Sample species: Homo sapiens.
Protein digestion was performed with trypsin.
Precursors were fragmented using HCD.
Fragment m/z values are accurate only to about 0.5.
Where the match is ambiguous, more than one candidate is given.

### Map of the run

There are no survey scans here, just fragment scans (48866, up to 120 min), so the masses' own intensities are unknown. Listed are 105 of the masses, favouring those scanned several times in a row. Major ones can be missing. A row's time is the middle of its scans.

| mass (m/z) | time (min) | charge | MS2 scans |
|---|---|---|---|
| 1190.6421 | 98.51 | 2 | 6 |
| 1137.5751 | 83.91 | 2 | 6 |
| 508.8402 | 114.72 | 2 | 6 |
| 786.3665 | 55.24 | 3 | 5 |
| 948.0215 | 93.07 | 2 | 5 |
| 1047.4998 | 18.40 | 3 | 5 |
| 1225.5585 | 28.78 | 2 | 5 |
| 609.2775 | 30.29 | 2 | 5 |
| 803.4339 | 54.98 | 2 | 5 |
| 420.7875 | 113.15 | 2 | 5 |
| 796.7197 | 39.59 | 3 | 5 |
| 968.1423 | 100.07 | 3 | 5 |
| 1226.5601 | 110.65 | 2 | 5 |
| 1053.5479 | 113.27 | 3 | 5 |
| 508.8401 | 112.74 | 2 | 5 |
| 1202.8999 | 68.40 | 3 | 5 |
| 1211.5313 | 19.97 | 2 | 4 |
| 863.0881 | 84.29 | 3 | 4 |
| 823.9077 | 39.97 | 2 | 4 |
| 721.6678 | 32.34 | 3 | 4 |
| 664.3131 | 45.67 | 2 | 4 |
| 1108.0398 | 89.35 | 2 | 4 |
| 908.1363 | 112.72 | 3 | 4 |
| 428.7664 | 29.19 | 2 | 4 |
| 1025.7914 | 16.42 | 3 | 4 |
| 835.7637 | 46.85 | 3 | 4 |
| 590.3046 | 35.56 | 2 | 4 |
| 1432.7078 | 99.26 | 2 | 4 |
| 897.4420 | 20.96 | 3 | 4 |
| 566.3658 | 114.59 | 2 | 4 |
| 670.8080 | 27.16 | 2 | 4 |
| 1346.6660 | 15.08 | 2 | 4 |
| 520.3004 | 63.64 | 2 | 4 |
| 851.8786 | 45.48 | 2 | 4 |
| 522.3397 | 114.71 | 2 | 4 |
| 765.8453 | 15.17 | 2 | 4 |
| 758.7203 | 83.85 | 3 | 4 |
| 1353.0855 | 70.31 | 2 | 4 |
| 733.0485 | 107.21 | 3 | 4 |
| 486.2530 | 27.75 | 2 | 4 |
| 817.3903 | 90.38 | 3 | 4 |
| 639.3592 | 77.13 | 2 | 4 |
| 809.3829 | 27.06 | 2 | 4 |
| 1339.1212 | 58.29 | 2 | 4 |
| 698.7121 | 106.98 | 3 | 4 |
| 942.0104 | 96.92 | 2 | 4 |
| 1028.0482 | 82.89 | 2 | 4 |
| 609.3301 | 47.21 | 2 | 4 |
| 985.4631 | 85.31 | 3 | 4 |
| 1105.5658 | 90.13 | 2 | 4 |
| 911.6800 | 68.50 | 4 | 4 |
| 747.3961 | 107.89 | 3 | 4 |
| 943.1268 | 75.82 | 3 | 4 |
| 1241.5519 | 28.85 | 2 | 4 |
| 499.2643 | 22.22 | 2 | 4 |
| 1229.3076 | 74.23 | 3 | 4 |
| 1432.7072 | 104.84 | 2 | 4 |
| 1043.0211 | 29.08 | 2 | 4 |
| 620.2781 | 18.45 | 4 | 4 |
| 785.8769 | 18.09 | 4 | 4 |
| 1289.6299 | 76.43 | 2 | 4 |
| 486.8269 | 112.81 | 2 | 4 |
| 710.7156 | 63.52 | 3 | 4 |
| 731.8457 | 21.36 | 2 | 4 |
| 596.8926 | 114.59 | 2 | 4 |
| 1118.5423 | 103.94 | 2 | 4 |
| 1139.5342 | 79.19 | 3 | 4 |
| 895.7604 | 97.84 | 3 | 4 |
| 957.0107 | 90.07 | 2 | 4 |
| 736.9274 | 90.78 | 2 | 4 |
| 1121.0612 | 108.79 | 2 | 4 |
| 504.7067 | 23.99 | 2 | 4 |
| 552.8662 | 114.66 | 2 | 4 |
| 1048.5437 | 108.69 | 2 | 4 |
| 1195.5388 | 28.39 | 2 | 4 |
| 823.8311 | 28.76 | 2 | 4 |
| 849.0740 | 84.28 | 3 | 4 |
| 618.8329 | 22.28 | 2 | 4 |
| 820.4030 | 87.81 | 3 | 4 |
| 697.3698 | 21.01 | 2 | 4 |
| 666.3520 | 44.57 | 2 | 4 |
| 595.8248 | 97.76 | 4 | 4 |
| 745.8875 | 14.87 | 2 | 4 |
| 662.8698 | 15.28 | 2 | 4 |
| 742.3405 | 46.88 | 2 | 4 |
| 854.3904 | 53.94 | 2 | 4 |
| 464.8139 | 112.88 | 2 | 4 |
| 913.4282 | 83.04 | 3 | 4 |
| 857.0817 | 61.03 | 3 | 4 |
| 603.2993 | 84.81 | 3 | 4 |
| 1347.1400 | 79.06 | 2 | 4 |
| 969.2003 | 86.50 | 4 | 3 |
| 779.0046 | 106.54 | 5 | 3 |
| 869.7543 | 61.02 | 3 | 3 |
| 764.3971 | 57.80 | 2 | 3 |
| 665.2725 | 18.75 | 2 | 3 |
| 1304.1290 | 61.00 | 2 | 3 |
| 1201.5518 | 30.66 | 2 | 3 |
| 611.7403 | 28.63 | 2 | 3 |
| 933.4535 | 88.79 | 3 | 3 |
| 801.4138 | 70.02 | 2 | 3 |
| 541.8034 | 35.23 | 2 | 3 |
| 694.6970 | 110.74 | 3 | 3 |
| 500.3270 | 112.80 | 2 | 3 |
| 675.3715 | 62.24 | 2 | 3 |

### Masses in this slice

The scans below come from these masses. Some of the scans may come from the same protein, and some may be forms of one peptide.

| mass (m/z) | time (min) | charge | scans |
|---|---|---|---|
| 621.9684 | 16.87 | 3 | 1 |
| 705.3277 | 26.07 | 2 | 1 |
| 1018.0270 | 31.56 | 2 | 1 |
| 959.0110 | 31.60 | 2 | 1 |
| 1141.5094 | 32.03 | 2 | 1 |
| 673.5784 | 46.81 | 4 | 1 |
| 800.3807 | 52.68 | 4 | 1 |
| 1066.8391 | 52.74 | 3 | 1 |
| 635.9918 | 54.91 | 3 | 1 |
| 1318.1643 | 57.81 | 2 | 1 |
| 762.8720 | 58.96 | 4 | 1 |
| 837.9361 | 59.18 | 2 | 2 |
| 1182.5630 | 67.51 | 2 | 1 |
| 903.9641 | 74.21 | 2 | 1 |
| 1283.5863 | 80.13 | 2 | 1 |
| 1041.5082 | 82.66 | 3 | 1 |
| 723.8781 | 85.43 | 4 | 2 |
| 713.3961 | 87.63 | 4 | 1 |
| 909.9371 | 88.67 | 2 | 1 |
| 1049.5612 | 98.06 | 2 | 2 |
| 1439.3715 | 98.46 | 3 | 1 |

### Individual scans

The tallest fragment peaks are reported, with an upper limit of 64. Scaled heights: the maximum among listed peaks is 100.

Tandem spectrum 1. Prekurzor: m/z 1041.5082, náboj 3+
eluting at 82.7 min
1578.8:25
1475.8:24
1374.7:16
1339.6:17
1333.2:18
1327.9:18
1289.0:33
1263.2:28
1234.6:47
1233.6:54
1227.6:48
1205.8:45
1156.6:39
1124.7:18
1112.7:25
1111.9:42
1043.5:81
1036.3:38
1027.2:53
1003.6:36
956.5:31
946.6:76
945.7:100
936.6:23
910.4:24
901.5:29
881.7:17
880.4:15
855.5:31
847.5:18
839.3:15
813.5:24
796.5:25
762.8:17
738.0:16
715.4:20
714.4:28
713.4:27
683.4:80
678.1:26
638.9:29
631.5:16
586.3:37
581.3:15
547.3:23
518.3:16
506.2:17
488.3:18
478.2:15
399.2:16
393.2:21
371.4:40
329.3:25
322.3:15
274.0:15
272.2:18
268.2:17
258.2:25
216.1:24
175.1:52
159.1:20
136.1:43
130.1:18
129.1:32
Explained peaks: y1 +R = 175.1; y4 +VWS = 547.3; y7 +PQE = 901.5; y14(2+) = 881.7; y15(2+) +Q = 945.7; y19(2+) = 1205.8; y20(2+) +D = 1263.2; b2 +TN = 216.1; b3 +I = 329.3; b6 +IRD = 713.4; b10 = 1233.6; b15(2+) = 880.4; b18(2+) +EFW = 1111.9; b21(2+) +PQE = 1289.0; b5-NH3 = 581.3; Imm-Y = 136.1; Imm-W = 159.1
Leading candidate: TNIIRDYLEDQQGGREFWPQEVWSR
Match probability: 0.90

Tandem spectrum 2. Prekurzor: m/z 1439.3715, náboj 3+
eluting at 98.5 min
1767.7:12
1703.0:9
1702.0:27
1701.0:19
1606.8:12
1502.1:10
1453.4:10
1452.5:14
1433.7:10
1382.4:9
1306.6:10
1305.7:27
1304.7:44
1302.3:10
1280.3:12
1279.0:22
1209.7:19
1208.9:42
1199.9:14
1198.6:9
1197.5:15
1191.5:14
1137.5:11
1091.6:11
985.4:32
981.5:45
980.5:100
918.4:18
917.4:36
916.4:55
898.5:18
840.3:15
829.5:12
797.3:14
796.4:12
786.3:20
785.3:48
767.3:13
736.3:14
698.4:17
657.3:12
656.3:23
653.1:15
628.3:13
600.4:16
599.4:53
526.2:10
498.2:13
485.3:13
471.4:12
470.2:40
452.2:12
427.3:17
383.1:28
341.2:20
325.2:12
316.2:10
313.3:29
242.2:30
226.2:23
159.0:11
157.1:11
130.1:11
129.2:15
Explained peaks: y5 = 599.4; y6 +H = 736.3; y8 +PF = 980.5; y11 +PQV = 1304.7; y11(2+) = 653.1; y14 +SSQ = 1606.8; y22(2+) = 1208.9; y27(2+) = 1452.5; y32(2+) = 1701.0; b3 +SPG = 242.2; b4 +V = 341.2; b5 +E = 470.2; b6 +W = 656.3; b7 +E = 785.3; b8 +M = 916.4; b11 +PLA = 1197.5; y1-H2O = 129.2; y4-NH3 = 485.3; y15-H2O = 1702.0; b5-H2O = 452.2; b7-H2O = 767.3; b8-H2O = 898.5; a2 = 157.1; a6 = 628.3; Imm-W = 159.0; b5 13C = 471.4; y5 13C = 600.4; b6 13C = 657.3; b7 13C = 786.3; b8 13C = 917.4; y8 13C = 981.5; b11 13C = 1198.6; y11 13C = 1305.7; y15-H2O 13C = 1703.0
Leading candidate: SPGVEWEMPLATDSPTSDPTEVVNGISSQPQVPFHPNLQK
Match probability: 0.90

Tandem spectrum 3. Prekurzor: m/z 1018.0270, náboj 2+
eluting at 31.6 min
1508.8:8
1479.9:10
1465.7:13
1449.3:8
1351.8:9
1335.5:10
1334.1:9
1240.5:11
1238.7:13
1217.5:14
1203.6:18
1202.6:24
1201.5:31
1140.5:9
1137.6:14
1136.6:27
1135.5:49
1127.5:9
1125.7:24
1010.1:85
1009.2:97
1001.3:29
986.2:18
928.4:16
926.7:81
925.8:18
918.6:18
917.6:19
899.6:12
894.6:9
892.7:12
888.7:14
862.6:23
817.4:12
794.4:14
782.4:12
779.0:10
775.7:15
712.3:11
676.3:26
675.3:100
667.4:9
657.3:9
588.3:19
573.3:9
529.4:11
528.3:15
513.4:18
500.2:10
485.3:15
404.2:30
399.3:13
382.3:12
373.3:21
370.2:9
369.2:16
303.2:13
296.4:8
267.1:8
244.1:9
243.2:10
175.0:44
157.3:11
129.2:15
Explained peaks: y1 +R = 175.0; y3 +HS = 399.3; y4 +E = 528.3; y5 +E = 657.3; y6 +H = 794.4; y9 +AIF = 1125.7; y10 +I = 1238.7; y11 +L = 1351.8; y12 +N = 1465.7; b5 = 513.4; y3-NH3 = 382.3; b7-NH3 = 667.4; a5 = 485.3; precursor-H2O(2+) = 1009.2
Leading candidate: VAGREGNLIAIFHEEHSR
Match probability: 0.99

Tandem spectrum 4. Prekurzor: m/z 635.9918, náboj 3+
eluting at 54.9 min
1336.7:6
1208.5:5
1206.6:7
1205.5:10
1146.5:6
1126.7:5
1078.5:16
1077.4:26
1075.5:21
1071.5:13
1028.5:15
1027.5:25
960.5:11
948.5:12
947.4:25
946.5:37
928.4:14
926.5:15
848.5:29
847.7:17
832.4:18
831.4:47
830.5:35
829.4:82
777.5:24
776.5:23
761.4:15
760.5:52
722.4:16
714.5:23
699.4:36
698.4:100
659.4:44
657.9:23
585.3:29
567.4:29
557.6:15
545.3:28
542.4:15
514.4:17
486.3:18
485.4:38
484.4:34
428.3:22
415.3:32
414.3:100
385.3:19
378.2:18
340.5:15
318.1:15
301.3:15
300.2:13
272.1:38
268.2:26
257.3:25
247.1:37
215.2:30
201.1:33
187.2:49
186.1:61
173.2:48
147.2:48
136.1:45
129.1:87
Explained peaks: y1 +K = 147.2; y4 +PAV = 414.3; y5 +M = 545.3; y6 +N = 659.4; y7 +T = 760.5; y8 +A = 831.4; y9 +D = 946.5; y10 +M = 1077.4; y11 +M = 1208.5; b2 +KG = 186.1; b4 +QA = 385.3; b5 +V = 484.4; b6 +T = 585.3; b7 +L = 698.4; b8 +M = 829.4; b9 +M = 960.5; b10 +D = 1075.5; b11 +A = 1146.5; y1-H2O = 129.1; y3-NH3 = 300.2; b6-H2O = 567.4; y4 13C = 415.3; b7 13C = 699.4; b8 13C = 830.5; y8 13C = 832.4; y9 13C = 947.4; y10 13C = 1078.5
Leading candidate: KGQAVTLMMDATNMPAVK
Match probability: 0.99

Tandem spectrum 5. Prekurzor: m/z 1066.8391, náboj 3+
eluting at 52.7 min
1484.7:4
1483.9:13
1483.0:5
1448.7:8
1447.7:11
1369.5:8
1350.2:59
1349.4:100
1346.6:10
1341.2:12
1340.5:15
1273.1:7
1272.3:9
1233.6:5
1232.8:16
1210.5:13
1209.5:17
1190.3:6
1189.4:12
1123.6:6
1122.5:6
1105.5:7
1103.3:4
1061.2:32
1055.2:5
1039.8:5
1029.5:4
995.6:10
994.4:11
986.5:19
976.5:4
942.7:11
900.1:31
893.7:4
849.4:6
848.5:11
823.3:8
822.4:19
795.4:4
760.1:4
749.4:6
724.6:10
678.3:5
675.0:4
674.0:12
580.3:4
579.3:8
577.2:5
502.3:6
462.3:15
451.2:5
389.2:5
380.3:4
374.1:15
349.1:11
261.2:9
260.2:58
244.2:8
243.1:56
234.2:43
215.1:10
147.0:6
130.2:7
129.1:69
Explained peaks: y1 +K = 147.0; y2 +S = 234.2; y3 +D = 349.1; y4 +L = 462.3; y5 +D = 577.2; y6 +T = 678.3; y8 +GS = 822.4; y10 +GD = 994.4; y11 +Q = 1122.5; y12 +S = 1209.5; y13 +H = 1346.6; y13(2+) = 674.0; y14 +T = 1447.7; y14(2+) = 724.6; y15(2+) +A = 760.1; y16(2+) +A = 795.4; y25(2+) = 1272.3; y25(3+) = 848.5; y27(2+) +PG = 1349.4; y27(3+) = 900.1; y28(3+) +K = 942.7; b2 +LE = 243.1; b3 +M = 374.1; b4 +K = 502.3; b21(2+) = 1103.3; b23(2+) +GD = 1189.4; y1-H2O = 129.1; y10-H2O = 976.5; y11-NH3 = 1105.5; a2 = 215.1; b19-H2O(2+) or y29(3+) = 986.5; precursor-H2O(3+) = 1061.2; y8 13C = 823.3; y12 13C = 1210.5; y14 13C = 1448.7
Leading candidate: LEMKPGPQAQGLVMEAATHSQGDGSTDLDSK
Match probability: 0.99

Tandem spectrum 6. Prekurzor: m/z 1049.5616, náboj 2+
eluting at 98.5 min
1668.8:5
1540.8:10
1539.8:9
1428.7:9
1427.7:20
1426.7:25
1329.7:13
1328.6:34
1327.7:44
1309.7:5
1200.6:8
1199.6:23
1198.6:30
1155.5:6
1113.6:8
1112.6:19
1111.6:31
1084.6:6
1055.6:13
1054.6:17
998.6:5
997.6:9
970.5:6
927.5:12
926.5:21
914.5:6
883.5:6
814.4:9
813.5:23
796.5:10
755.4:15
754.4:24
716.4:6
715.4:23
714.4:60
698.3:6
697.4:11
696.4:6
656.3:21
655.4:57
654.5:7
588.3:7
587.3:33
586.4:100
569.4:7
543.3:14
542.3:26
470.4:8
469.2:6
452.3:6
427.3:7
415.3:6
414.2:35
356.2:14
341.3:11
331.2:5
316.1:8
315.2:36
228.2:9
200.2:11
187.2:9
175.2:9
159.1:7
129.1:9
Explained peaks: y1 +R = 175.2; y2 +R = 331.2; y5 +NPI = 655.4; y6 +V = 754.4; b2 +LN = 228.2; b3 +Q = 356.2; y3-NH3 = 427.3; b7-H2O = 796.5; b12-NH3 = 1327.7; b13-NH3 = 1426.7; b14-H2O = 1539.8; b14-NH3 = 1540.8; a2 = 200.2; y5 13C = 656.3; y6 13C = 755.4; b12-NH3 13C = 1328.6; b13-NH3 13C = 1427.7
Leading candidate: LNQCNLQTQTVTVNPIRR
Match probability: 0.90

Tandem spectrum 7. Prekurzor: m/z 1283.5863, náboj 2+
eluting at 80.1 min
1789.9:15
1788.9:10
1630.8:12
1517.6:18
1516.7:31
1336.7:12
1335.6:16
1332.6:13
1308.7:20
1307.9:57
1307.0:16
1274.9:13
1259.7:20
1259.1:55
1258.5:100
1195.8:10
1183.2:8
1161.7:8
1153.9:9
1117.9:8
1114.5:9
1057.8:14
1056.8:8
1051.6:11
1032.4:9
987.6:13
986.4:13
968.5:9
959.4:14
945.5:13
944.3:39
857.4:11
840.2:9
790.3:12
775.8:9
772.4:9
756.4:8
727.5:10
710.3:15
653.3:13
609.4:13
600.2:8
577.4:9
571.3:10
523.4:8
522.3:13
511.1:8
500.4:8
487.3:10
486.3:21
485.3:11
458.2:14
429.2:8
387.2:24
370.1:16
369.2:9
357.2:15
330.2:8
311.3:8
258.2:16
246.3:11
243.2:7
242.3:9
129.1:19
Explained peaks: y5 = 522.3; y6 +S = 609.4; y7 +T = 710.3; y8 +F = 857.4; y9 +S = 944.3; y11 +AV = 1114.5; y13 +SM = 1332.6; y15 +PS = 1516.7; y16 +N = 1630.8; b3 +QNS = 330.2; b4 +G = 387.2; y1-H2O = 129.1; y2-NH3 = 258.2; b4-H2O = 369.2; b4-NH3 = 370.1; b8-NH3 = 772.4; b10-H2O = 1032.4; precursor-H2O(2+) = 1274.9; y9 13C = 945.5; y15 13C = 1517.6
Leading candidate: QNSGSTLTFNPSSMAVSFTSGSCQK
Match probability: 0.90

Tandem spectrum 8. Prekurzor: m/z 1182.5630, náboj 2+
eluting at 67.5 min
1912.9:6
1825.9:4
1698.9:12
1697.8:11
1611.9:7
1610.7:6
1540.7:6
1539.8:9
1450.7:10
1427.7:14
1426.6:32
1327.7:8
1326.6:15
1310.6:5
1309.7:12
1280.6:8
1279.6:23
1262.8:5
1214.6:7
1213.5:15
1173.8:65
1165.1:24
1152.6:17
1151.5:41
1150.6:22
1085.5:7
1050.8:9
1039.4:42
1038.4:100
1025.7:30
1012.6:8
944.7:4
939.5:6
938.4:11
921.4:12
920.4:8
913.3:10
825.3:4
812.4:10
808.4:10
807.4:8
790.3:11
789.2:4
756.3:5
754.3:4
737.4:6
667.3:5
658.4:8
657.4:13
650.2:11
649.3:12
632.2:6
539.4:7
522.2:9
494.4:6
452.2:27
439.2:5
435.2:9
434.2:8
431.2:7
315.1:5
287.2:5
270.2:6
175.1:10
Explained peaks: y1 +R = 175.1; y4 +GQA = 431.2; y7 +YSM = 812.4; y9 +PE = 1038.4; y10 +I = 1151.5; y11 +Q = 1279.6; y12 +F = 1426.6; y13 +L = 1539.8; y14 +A = 1610.7; y15 +S = 1697.8; y16 +Q = 1825.9; y16(2+) = 913.3; y17 +S = 1912.9; y18(2+) +H = 1025.7; b2 +QW = 315.1; b3 +H = 452.2; b4 +S = 539.4; b5 +Q = 667.3; b6 +S = 754.3; b7 +A = 825.3; b8 +L = 938.4; b9 +F = 1085.5; b10 +Q = 1213.5; b11 +I = 1326.6; y6-NH3 = 632.2; b3-H2O = 434.2; b3-NH3 = 435.2; b4-NH3 = 522.2; b6-NH3 = 737.4; b7-H2O = 807.4; b7-NH3 = 808.4; b8-H2O = 920.4; b8-NH3 = 921.4; b11-NH3 = 1309.7; a2 = 287.2; y6 or b5-H2O = 649.3; precursor-H2O(2+) = 1173.8; b8 13C = 939.5; y9 13C = 1039.4; y10 13C = 1152.6; b10 13C = 1214.6; y11 13C = 1280.6; b11-NH3 13C = 1310.6; b11 13C = 1327.7; y12 13C = 1427.7; y13 13C = 1540.7; y14 13C = 1611.9; y15 13C = 1698.9
Leading candidate: QWHSQSALFQIPEYSMGQAR
Match probability: 0.99

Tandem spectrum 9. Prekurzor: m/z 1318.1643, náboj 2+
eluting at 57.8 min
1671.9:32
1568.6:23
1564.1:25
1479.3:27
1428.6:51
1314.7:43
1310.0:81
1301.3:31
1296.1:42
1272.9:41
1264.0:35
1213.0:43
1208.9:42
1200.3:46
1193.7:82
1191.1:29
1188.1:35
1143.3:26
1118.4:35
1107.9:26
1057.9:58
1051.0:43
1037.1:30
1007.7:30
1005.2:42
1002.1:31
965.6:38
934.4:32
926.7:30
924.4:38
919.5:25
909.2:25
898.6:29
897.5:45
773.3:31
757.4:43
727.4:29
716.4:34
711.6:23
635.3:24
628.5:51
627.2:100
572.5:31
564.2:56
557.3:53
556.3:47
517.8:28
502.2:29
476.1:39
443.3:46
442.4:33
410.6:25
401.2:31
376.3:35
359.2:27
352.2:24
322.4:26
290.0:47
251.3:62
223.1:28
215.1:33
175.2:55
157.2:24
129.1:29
Explained peaks: y1 +R = 175.2; y2 +F = 322.4; y4 +KN = 564.2; y16(2+) = 1005.2; b2 +HL = 251.3; b3 +T = 352.2; b5 +GF = 556.3; b6 +A = 627.2; b9 +PQI = 965.6; y1-H2O = 157.2; a2 = 223.1
Leading candidate: HLTGFAPQIKDEVFEETEKNFR
Match probability: 0.90

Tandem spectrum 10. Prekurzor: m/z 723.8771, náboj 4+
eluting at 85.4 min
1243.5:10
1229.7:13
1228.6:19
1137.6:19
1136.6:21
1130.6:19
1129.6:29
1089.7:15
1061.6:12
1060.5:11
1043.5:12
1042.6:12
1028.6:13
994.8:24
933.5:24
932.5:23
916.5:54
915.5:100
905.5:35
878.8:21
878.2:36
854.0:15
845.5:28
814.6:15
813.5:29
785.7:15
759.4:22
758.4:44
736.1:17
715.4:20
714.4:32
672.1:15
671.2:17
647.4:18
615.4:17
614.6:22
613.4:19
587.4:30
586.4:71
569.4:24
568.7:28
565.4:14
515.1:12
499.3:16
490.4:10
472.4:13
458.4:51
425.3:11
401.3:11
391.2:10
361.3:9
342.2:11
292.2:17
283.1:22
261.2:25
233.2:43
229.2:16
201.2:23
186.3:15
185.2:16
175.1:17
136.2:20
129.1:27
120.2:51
Explained peaks: y1 +R = 175.1; y3 +GE = 361.3; y4 +E = 490.4; y8 = 915.5; y8(2+) = 458.4; y9 +I = 1028.6; y9(2+) = 515.1; y10 +T = 1129.6; y10(2+) = 565.4; y11 +V = 1228.6; y13(2+) +EI = 736.1; y14(2+) +V = 785.7; y18(2+) = 994.8; b7 = 758.4; b8 +F = 905.5; b10 +PS = 1089.7; b17(2+) = 933.5; y6-NH3 = 714.4; a10 = 1061.6; b4 or y4-H2O = 472.4; Imm-F = 120.2; b7 13C = 759.4; y8 13C = 916.5; y10 13C = 1130.6; y11 13C = 1229.7
Leading candidate: KEDVTGQFPSSFVEIVTIPSLKEGER
Match probability: 0.99

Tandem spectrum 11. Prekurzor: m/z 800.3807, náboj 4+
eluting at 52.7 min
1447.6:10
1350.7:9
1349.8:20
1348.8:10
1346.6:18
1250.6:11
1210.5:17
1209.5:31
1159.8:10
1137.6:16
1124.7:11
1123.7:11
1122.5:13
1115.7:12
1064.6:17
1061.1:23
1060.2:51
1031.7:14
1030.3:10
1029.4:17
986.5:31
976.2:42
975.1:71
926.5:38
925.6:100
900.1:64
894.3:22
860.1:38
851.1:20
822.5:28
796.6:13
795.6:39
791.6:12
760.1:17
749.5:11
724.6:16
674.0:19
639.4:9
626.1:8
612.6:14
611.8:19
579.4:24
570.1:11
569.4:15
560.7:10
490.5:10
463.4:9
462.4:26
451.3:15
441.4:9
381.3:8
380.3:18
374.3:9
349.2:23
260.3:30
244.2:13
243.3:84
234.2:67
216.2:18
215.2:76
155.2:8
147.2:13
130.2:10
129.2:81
Same neutral mass as scan 5, in a different charge state and at about the same time. Shared peaks include that scan's y12, y13, y13(2+), y14, y14(2+), y15(2+), y16(2+) and y27(3+).
Explained peaks: y1 +K = 147.2; y2 +S = 234.2; y3 +D = 349.2; y4 +L = 462.4; y8 = 822.5; y11 +QGD = 1122.5; y12 +S = 1209.5; y13 +H = 1346.6; y13(2+) = 674.0; y14 +T = 1447.6; y14(2+) = 724.6; y15(2+) +A = 760.1; y16(2+) +A = 795.6; y17(2+) +E = 860.1; y18(2+) +M = 925.6; y19(2+) +V = 975.1; y20(2+) +L = 1031.7; y21(2+) +G = 1060.2; y23(2+) +AQ = 1159.8; y27(3+) = 900.1; y30(3+) +EMK = 1029.4; b2 +LE = 243.3; b3 +M = 374.3; b8(2+) = 441.4; b11 +AQG = 1137.6; b11(2+) = 569.4; b12 +L = 1250.6; b12(2+) = 626.1; b13 +V = 1349.8; y1-H2O = 129.2; y17-H2O(2+) = 851.1; b6-NH3 = 639.4; a2 = 215.2; y29(3+) or b19-H2O(2+) = 986.5; y4 13C = 463.4; y11 13C = 1123.7; y12 13C = 1210.5; b13 13C = 1350.7
Leading candidate: LEMKPGPQAQGLVMEAATHSQGDGSTDLDSK
Match probability: 0.99

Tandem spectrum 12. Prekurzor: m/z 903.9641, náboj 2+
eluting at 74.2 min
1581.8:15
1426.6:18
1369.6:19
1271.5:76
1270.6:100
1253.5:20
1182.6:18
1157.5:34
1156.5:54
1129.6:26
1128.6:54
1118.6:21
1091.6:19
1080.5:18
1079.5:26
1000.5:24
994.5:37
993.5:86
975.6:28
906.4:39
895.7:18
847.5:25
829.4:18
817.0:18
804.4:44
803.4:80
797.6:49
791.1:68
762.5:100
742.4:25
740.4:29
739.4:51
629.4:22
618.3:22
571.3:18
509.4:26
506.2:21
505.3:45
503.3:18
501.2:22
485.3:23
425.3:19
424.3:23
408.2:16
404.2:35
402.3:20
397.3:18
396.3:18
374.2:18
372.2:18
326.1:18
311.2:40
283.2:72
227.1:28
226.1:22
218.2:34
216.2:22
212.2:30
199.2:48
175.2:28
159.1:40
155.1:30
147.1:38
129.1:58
Explained peaks: y1 +K = 147.1; y2 +A = 218.2; y3 +W = 404.2; y4 +T = 505.3; y5 +I = 618.3; y8 +GCQ = 906.4; y9 +S = 993.5; y10 +Y = 1156.5; y11 +N = 1270.6; y12 +V = 1369.6; y13 +G = 1426.6; y14(2+) +P = 762.5; y15(2+) +G = 791.1; y16(2+) +L = 847.5; b2 +LL = 227.1; y1-H2O = 129.1; y11-NH3 = 1253.5; a2 = 199.2; a6 = 509.4; Imm-W = 159.1; y9 13C = 994.5; y10 13C = 1157.5; y11 13C = 1271.5
Leading candidate: LLGPGVNYSGCQITWAK
Match probability: 0.90

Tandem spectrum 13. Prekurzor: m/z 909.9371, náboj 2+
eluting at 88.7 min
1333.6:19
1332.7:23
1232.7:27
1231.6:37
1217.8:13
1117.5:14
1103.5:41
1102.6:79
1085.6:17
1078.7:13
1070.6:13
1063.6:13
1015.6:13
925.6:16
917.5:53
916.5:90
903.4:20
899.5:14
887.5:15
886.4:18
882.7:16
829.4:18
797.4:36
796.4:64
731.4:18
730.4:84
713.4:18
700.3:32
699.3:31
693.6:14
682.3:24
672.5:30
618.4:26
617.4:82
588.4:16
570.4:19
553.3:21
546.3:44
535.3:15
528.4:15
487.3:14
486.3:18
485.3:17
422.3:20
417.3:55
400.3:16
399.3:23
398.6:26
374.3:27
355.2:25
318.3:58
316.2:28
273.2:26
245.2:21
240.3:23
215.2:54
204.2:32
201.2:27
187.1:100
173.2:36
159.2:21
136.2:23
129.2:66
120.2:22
Explained peaks: y2 +GK = 204.2; y3 +N = 318.3; y4 +V = 417.3; y5 +E = 546.3; y6 +A = 617.4; y7 +L = 730.4; y8 +W = 916.5; y9 +W = 1102.6; y10 +E = 1231.6; y11 +T = 1332.7; b2 +DV = 215.2; b3 +T = 316.2; b6 +GNT = 588.4; b8 +EW = 903.4; y1-H2O = 129.2; y4-H2O = 399.3; y5-H2O = 528.4; y7-NH3 = 713.4; y8-NH3 = 899.5; y9-NH3 = 1085.6; b4-H2O = 355.2; b6-H2O = 570.4; b7-H2O = 699.3; b7-NH3 = 700.3; b8-NH3 = 886.4; a2 = 187.1; Imm-W = 159.2; y6 13C = 618.4; y7 13C = 731.4; y8 13C = 917.5; y9 13C = 1103.5; y10 13C = 1232.7; y11 13C = 1333.6
Leading candidate: DVTGNTEWWLAEVNGK
Match probability: 0.99

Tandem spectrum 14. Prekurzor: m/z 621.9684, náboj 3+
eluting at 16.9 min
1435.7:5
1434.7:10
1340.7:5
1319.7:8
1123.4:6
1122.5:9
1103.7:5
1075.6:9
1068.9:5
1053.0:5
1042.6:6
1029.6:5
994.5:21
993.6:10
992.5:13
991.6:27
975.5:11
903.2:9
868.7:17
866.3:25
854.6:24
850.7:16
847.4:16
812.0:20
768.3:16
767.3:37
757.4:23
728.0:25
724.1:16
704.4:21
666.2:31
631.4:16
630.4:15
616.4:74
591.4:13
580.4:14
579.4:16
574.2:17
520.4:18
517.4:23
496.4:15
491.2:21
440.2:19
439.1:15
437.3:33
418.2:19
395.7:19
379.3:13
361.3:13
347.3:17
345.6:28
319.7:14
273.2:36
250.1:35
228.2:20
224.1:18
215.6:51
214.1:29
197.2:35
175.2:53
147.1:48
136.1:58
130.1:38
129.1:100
Explained peaks: y1 +K = 147.1; y2 +C = 250.1; y3 +E = 379.3; y6 +SAE = 666.2; y7 +T = 767.3; y8 +V = 866.3; y9 +Q = 994.5; y10 +K = 1122.5; y11(2+) +H = 630.4; y14(2+) +TDF = 812.0; y15(2+) +L = 868.7; y1-H2O = 129.1; b2-H2O = 224.1; b4-H2O = 440.2; a2 = 214.1; y15(3+) or y5 = 579.4; y7 13C = 768.3; y10 13C = 1123.4
Leading candidate: QLTDFHKQVTSAEECK
Match probability: 0.90

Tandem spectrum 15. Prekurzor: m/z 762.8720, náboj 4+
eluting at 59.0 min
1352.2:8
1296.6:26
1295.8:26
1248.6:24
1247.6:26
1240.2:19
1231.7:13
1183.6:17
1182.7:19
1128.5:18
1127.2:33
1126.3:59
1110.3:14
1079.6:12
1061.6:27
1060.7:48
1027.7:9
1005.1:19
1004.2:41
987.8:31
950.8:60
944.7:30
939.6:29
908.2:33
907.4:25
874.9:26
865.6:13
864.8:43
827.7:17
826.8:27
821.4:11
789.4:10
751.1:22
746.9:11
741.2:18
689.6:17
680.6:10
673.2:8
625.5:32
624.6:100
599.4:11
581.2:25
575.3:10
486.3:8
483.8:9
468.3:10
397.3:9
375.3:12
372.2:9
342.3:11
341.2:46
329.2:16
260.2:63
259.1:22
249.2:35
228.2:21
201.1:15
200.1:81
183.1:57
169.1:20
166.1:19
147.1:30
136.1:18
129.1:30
Explained peaks: y1 +K = 147.1; y2 +L = 260.2; y3 +D = 375.3; y12(2+) = 689.6; y13(2+) +D = 746.9; y15(2+) +KQ = 874.9; y16(2+) +E = 939.6; y17(2+) +E = 1004.2; y18(2+) +L = 1060.7; y19(2+) +M = 1126.3; y19(3+) = 751.1; y20(2+) +L = 1182.7; y22(3+) +LN = 864.8; y24(3+) +EE = 950.8; b2 +AQ = 200.1; b3 +E = 329.2; b17(2+) = 987.8; y1-H2O = 129.1; y4-H2O = 486.3; y5-H2O = 599.4; b2-NH3 = 183.1; b16(2+) or y24-H2O(3+) = 944.7
Leading candidate: AQEELNLMLEEKQDESSRAETLEDLK
Match probability: 0.99

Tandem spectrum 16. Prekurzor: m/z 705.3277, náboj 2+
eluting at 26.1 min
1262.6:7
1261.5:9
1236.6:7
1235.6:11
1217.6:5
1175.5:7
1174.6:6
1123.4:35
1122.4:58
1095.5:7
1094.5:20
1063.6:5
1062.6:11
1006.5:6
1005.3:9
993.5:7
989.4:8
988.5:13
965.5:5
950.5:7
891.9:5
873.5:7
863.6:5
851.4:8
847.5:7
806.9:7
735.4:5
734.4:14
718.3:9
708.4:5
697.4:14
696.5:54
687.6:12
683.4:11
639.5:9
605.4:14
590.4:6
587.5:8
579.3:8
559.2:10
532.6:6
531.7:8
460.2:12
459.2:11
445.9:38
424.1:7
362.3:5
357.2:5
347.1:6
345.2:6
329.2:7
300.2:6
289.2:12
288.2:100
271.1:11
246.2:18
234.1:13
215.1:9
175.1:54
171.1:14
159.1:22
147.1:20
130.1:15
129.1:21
Explained peaks: y1 +R = 175.1; y2 +I = 288.2; y5 +STE = 605.4; y6 +E = 734.4; y7(2+) +R = 445.9; b8 = 993.5; b9 +E = 1122.4; b10 +I = 1235.6; y2-NH3 = 271.1; y7-NH3 = 873.5; y8-NH3 = 988.5; y9-NH3 = 1174.6; y10-NH3 = 1261.5; b10-H2O = 1217.6; a8 = 965.5; a9 = 1094.5; y9-H2O(2+) or y5-H2O = 587.5; precursor-H2O(2+) = 696.5; Imm-W = 159.1; y6 13C = 735.4; y8-NH3 13C = 989.4; b9 13C = 1123.4; b10 13C = 1236.6; y10-NH3 13C = 1262.6
Leading candidate: MSWDRESTEIR
Match probability: 0.99

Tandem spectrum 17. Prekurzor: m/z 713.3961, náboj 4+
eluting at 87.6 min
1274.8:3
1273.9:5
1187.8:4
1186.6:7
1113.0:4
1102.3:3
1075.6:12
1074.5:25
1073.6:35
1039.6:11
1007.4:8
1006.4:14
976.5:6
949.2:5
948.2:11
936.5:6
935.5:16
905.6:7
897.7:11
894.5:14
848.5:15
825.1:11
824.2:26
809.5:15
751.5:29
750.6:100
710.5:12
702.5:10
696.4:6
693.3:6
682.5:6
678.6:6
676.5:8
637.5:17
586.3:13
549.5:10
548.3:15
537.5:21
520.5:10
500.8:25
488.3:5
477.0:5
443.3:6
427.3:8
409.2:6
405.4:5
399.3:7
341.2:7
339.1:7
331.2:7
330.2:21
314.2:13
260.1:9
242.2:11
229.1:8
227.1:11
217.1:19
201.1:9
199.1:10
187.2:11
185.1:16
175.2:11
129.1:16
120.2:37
Explained peaks: y1 +R = 175.2; y4 +PFE = 548.3; y5 +K = 676.5; y7 +TK = 905.6; y8 +A = 976.5; y9 +P = 1073.6; y9(2+) = 537.5; y11 +SL = 1273.9; y11(2+) = 637.5; y13(2+) +PE = 750.6; y13(3+) = 500.8; y15(2+) +FF = 897.7; y16(2+) +T = 948.2; b3 +VLQ = 341.2; b6 +QLQ = 710.5; b7 +V = 809.5; b9-H2O = 1039.6; a2 = 185.1; y14(2+) or b14-H2O(2+) = 824.2; Imm-F = 120.2; y9 13C = 1074.5; y11 13C = 1274.8
Leading candidate: VLQQLQVFTFFPESLPATKKPFER
Match probability: 0.99

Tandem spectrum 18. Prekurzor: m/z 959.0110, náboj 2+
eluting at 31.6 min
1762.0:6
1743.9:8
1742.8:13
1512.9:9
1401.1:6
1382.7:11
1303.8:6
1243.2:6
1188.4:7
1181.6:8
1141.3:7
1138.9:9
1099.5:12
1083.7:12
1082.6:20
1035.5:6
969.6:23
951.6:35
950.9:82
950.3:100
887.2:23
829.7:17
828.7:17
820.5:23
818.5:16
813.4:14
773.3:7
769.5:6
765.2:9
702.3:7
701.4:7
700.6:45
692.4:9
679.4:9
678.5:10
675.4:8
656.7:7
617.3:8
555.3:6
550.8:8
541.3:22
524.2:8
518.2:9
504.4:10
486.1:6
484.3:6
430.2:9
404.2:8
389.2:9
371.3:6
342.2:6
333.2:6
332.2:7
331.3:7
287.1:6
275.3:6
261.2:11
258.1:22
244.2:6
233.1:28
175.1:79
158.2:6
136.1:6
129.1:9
Explained peaks: y1 +R = 175.1; y2 +R = 331.3; y8 = 1099.5; y10(2+) +NV = 656.7; y11(2+) +S = 700.6; y12(2+) +E = 765.2; y13(2+) +Q = 828.7; b2 +FL = 261.2; b3 +Q = 389.2; b4 +E = 518.2; b7 +SNV = 818.5; b14 = 1742.8; y1-NH3 = 158.2; y4-NH3 = 541.3; y5-NH3 = 678.5; y7-NH3 = 969.6; y8-NH3 = 1082.6; y9-NH3 = 1181.6; y11-NH3 = 1382.7; b3-H2O = 371.3; a2 = 233.1; precursor-H2O(2+) = 950.3; precursor-NH3(2+) = 950.9; Imm-Y = 136.1; y8-NH3 13C = 1083.7; b14 13C = 1743.9
Leading candidate: FLQESNVLYQHNLRR
Match probability: 0.99

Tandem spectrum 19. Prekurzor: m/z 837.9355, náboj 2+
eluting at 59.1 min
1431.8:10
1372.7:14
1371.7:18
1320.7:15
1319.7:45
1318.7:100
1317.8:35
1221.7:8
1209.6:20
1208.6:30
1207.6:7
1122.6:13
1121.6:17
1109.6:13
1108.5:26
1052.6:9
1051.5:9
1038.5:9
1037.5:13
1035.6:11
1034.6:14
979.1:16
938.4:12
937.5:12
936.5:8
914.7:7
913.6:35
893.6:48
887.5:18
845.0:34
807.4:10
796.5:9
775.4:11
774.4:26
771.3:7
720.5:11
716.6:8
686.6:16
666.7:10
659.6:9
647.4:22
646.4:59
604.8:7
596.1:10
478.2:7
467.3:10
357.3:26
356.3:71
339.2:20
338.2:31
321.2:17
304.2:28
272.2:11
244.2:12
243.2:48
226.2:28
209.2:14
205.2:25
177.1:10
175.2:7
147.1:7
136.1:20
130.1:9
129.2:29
Explained peaks: y1 +R = 175.2; y2 +P = 272.2; y5 +PYN = 646.4; y6 +K = 774.4; y7 +L = 887.5; y8 +F = 1034.6; y9 +S = 1121.6; y10 +S = 1208.6; y10(2+) = 604.8; y11 +Y = 1371.7; y11(2+) = 686.6; b2 +GF = 205.2; b3 +V = 304.2; b4 +Y = 467.3; b7-NH3 = 771.3; b10-H2O = 1108.5; a2 = 177.1; Imm-Y = 136.1; y5 13C = 647.4; y6 13C = 775.4; y8 13C = 1035.6; y9 13C = 1122.6; y10 13C = 1209.6; y11 13C = 1372.7
Leading candidate: GFVYSSFLKPYNPR
Match probability: 0.99

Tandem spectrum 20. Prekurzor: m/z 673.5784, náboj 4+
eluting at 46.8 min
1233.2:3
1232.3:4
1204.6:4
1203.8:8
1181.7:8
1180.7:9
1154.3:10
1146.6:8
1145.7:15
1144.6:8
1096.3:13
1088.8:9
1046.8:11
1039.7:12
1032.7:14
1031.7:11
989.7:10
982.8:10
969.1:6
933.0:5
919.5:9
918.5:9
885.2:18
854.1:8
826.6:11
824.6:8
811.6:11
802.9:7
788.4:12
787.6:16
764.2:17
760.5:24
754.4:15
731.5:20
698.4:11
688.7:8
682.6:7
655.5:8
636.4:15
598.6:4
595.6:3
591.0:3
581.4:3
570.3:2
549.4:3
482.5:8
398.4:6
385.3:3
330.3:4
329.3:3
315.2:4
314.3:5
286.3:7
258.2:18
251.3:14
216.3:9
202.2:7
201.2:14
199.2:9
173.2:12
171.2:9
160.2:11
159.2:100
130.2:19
Explained peaks: -
Leading candidate: not identified

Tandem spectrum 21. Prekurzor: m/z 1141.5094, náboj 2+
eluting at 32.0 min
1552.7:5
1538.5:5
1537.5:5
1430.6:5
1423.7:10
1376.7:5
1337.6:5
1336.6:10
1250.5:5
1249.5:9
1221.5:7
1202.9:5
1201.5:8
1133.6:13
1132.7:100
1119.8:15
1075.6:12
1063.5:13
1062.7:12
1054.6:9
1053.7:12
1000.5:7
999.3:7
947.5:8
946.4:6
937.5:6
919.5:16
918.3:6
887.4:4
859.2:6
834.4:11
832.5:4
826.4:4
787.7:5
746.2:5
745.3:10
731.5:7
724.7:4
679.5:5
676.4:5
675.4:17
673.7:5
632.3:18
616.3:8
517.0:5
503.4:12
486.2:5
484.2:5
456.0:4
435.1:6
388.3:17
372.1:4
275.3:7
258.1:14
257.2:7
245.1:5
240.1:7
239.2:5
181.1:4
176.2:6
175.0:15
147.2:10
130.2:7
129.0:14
Explained peaks: y1 +K = 147.2; y2 +Q = 275.3; y3 +L = 388.3; y4 +D = 503.4; y5 +E = 632.3; y6 +V = 731.5; y7 +C = 834.4; y8 +L = 947.5; y11 +STN = 1249.5; y12 +S = 1336.6; y13 +S = 1423.7; b2 +KE = 258.1; b3 +N = 372.1; b5 +ED = 616.3; b6 +E = 745.3; b7 +N = 859.2; b8 +S = 946.4; b11 +SST = 1221.5; y1-H2O = 129.0; y2-H2O = 257.2; y4-NH3 = 486.2; b2-H2O = 240.1; b4-NH3 = 484.2; b13-H2O = 1430.6; a8 = 918.3; precursor-H2O(2+) = 1132.7; b6 13C = 746.2; y11 13C = 1250.5; y12 13C = 1337.6
Leading candidate: KENEDENSSSTNLCVEDLQK
Match probability: 0.90

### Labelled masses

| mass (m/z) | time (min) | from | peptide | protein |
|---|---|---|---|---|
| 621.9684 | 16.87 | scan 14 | QLTDFHKQVTSAEECK | TNPO3 |
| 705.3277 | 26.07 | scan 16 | MSWDRESTEIR | HELLS |
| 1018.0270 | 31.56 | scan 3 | VAGREGNLIAIFHEEHSR | DNMBP |
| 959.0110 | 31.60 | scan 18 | FLQESNVLYQHNLRR | STAT3 |
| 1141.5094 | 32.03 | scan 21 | KENEDENSSSTNLCVEDLQK | HELLS |
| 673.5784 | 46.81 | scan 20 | not assigned | - |
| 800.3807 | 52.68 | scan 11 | LEMKPGPQAQGLVMEAATHSQGDGSTDLDSK | DNMBP |
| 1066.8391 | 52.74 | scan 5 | LEMKPGPQAQGLVMEAATHSQGDGSTDLDSK | DNMBP |
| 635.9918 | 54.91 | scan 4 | KGQAVTLMMDATNMPAVK | FDFT1 |
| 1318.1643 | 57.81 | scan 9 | HLTGFAPQIKDEVFEETEKNFR | DNMBP |
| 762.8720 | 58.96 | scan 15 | AQEELNLMLEEKQDESSRAETLEDLK | DNMBP |
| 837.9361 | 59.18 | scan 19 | GFVYSSFLKPYNPR | DNMBP |
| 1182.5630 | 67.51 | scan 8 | QWHSQSALFQIPEYSMGQAR | DNMBP |
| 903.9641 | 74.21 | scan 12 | LLGPGVNYSGCQITWAK | STAT3 |
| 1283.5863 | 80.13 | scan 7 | QNSGSTLTFNPSSMAVSFTSGSCQK | DNMBP |
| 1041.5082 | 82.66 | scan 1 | TNIIRDYLEDQQGGREFWPQEVWSR | FDFT1 |
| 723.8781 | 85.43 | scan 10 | KEDVTGQFPSSFVEIVTIPSLKEGER | DNMBP |
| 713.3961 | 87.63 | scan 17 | VLQQLQVFTFFPESLPATKKPFER | DNMBP |
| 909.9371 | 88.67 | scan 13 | DVTGNTEWWLAEVNGK | DNMBP |
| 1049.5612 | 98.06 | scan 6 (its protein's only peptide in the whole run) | LNQCNLQTQTVTVNPIRR | PTPN21 (rests on one peptide) |
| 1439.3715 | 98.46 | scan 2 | SPGVEWEMPLATDSPTSDPTEVVNGISSQPQVPFHPNLQK | DNMBP |

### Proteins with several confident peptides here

- Scans 1 and 4: 2 peptides of Squalene synthase (FDFT1, P37268). These scans cover residues 214-238 and 318-335 of its 417 residues.
- Scans 2, 3, 5, 7, 8, 9, 10, 11, 13, 15, 17 and 19: 11 peptides of Dynamin-binding protein (DNMBP, Q6XZF7). These scans cover residues 44-69, 132-151, 387-426, 521-551, 711-736, 1010-1031, 1210-1251, 1336-1349, 1377-1401 and 1547-1562 of its 1577 residues.
- Scans 12 and 18: 2 peptides of Signal transducer and activator of transcription 3 (STAT3, P40763). These scans cover residues 71-85 and 532-548 of its 770 residues.
- Scans 16 and 21: 2 peptides of Lymphoid-specific helicase (HELLS, Q9NRZ9). These scans cover residues 54-64 and 156-175 of its 838 residues.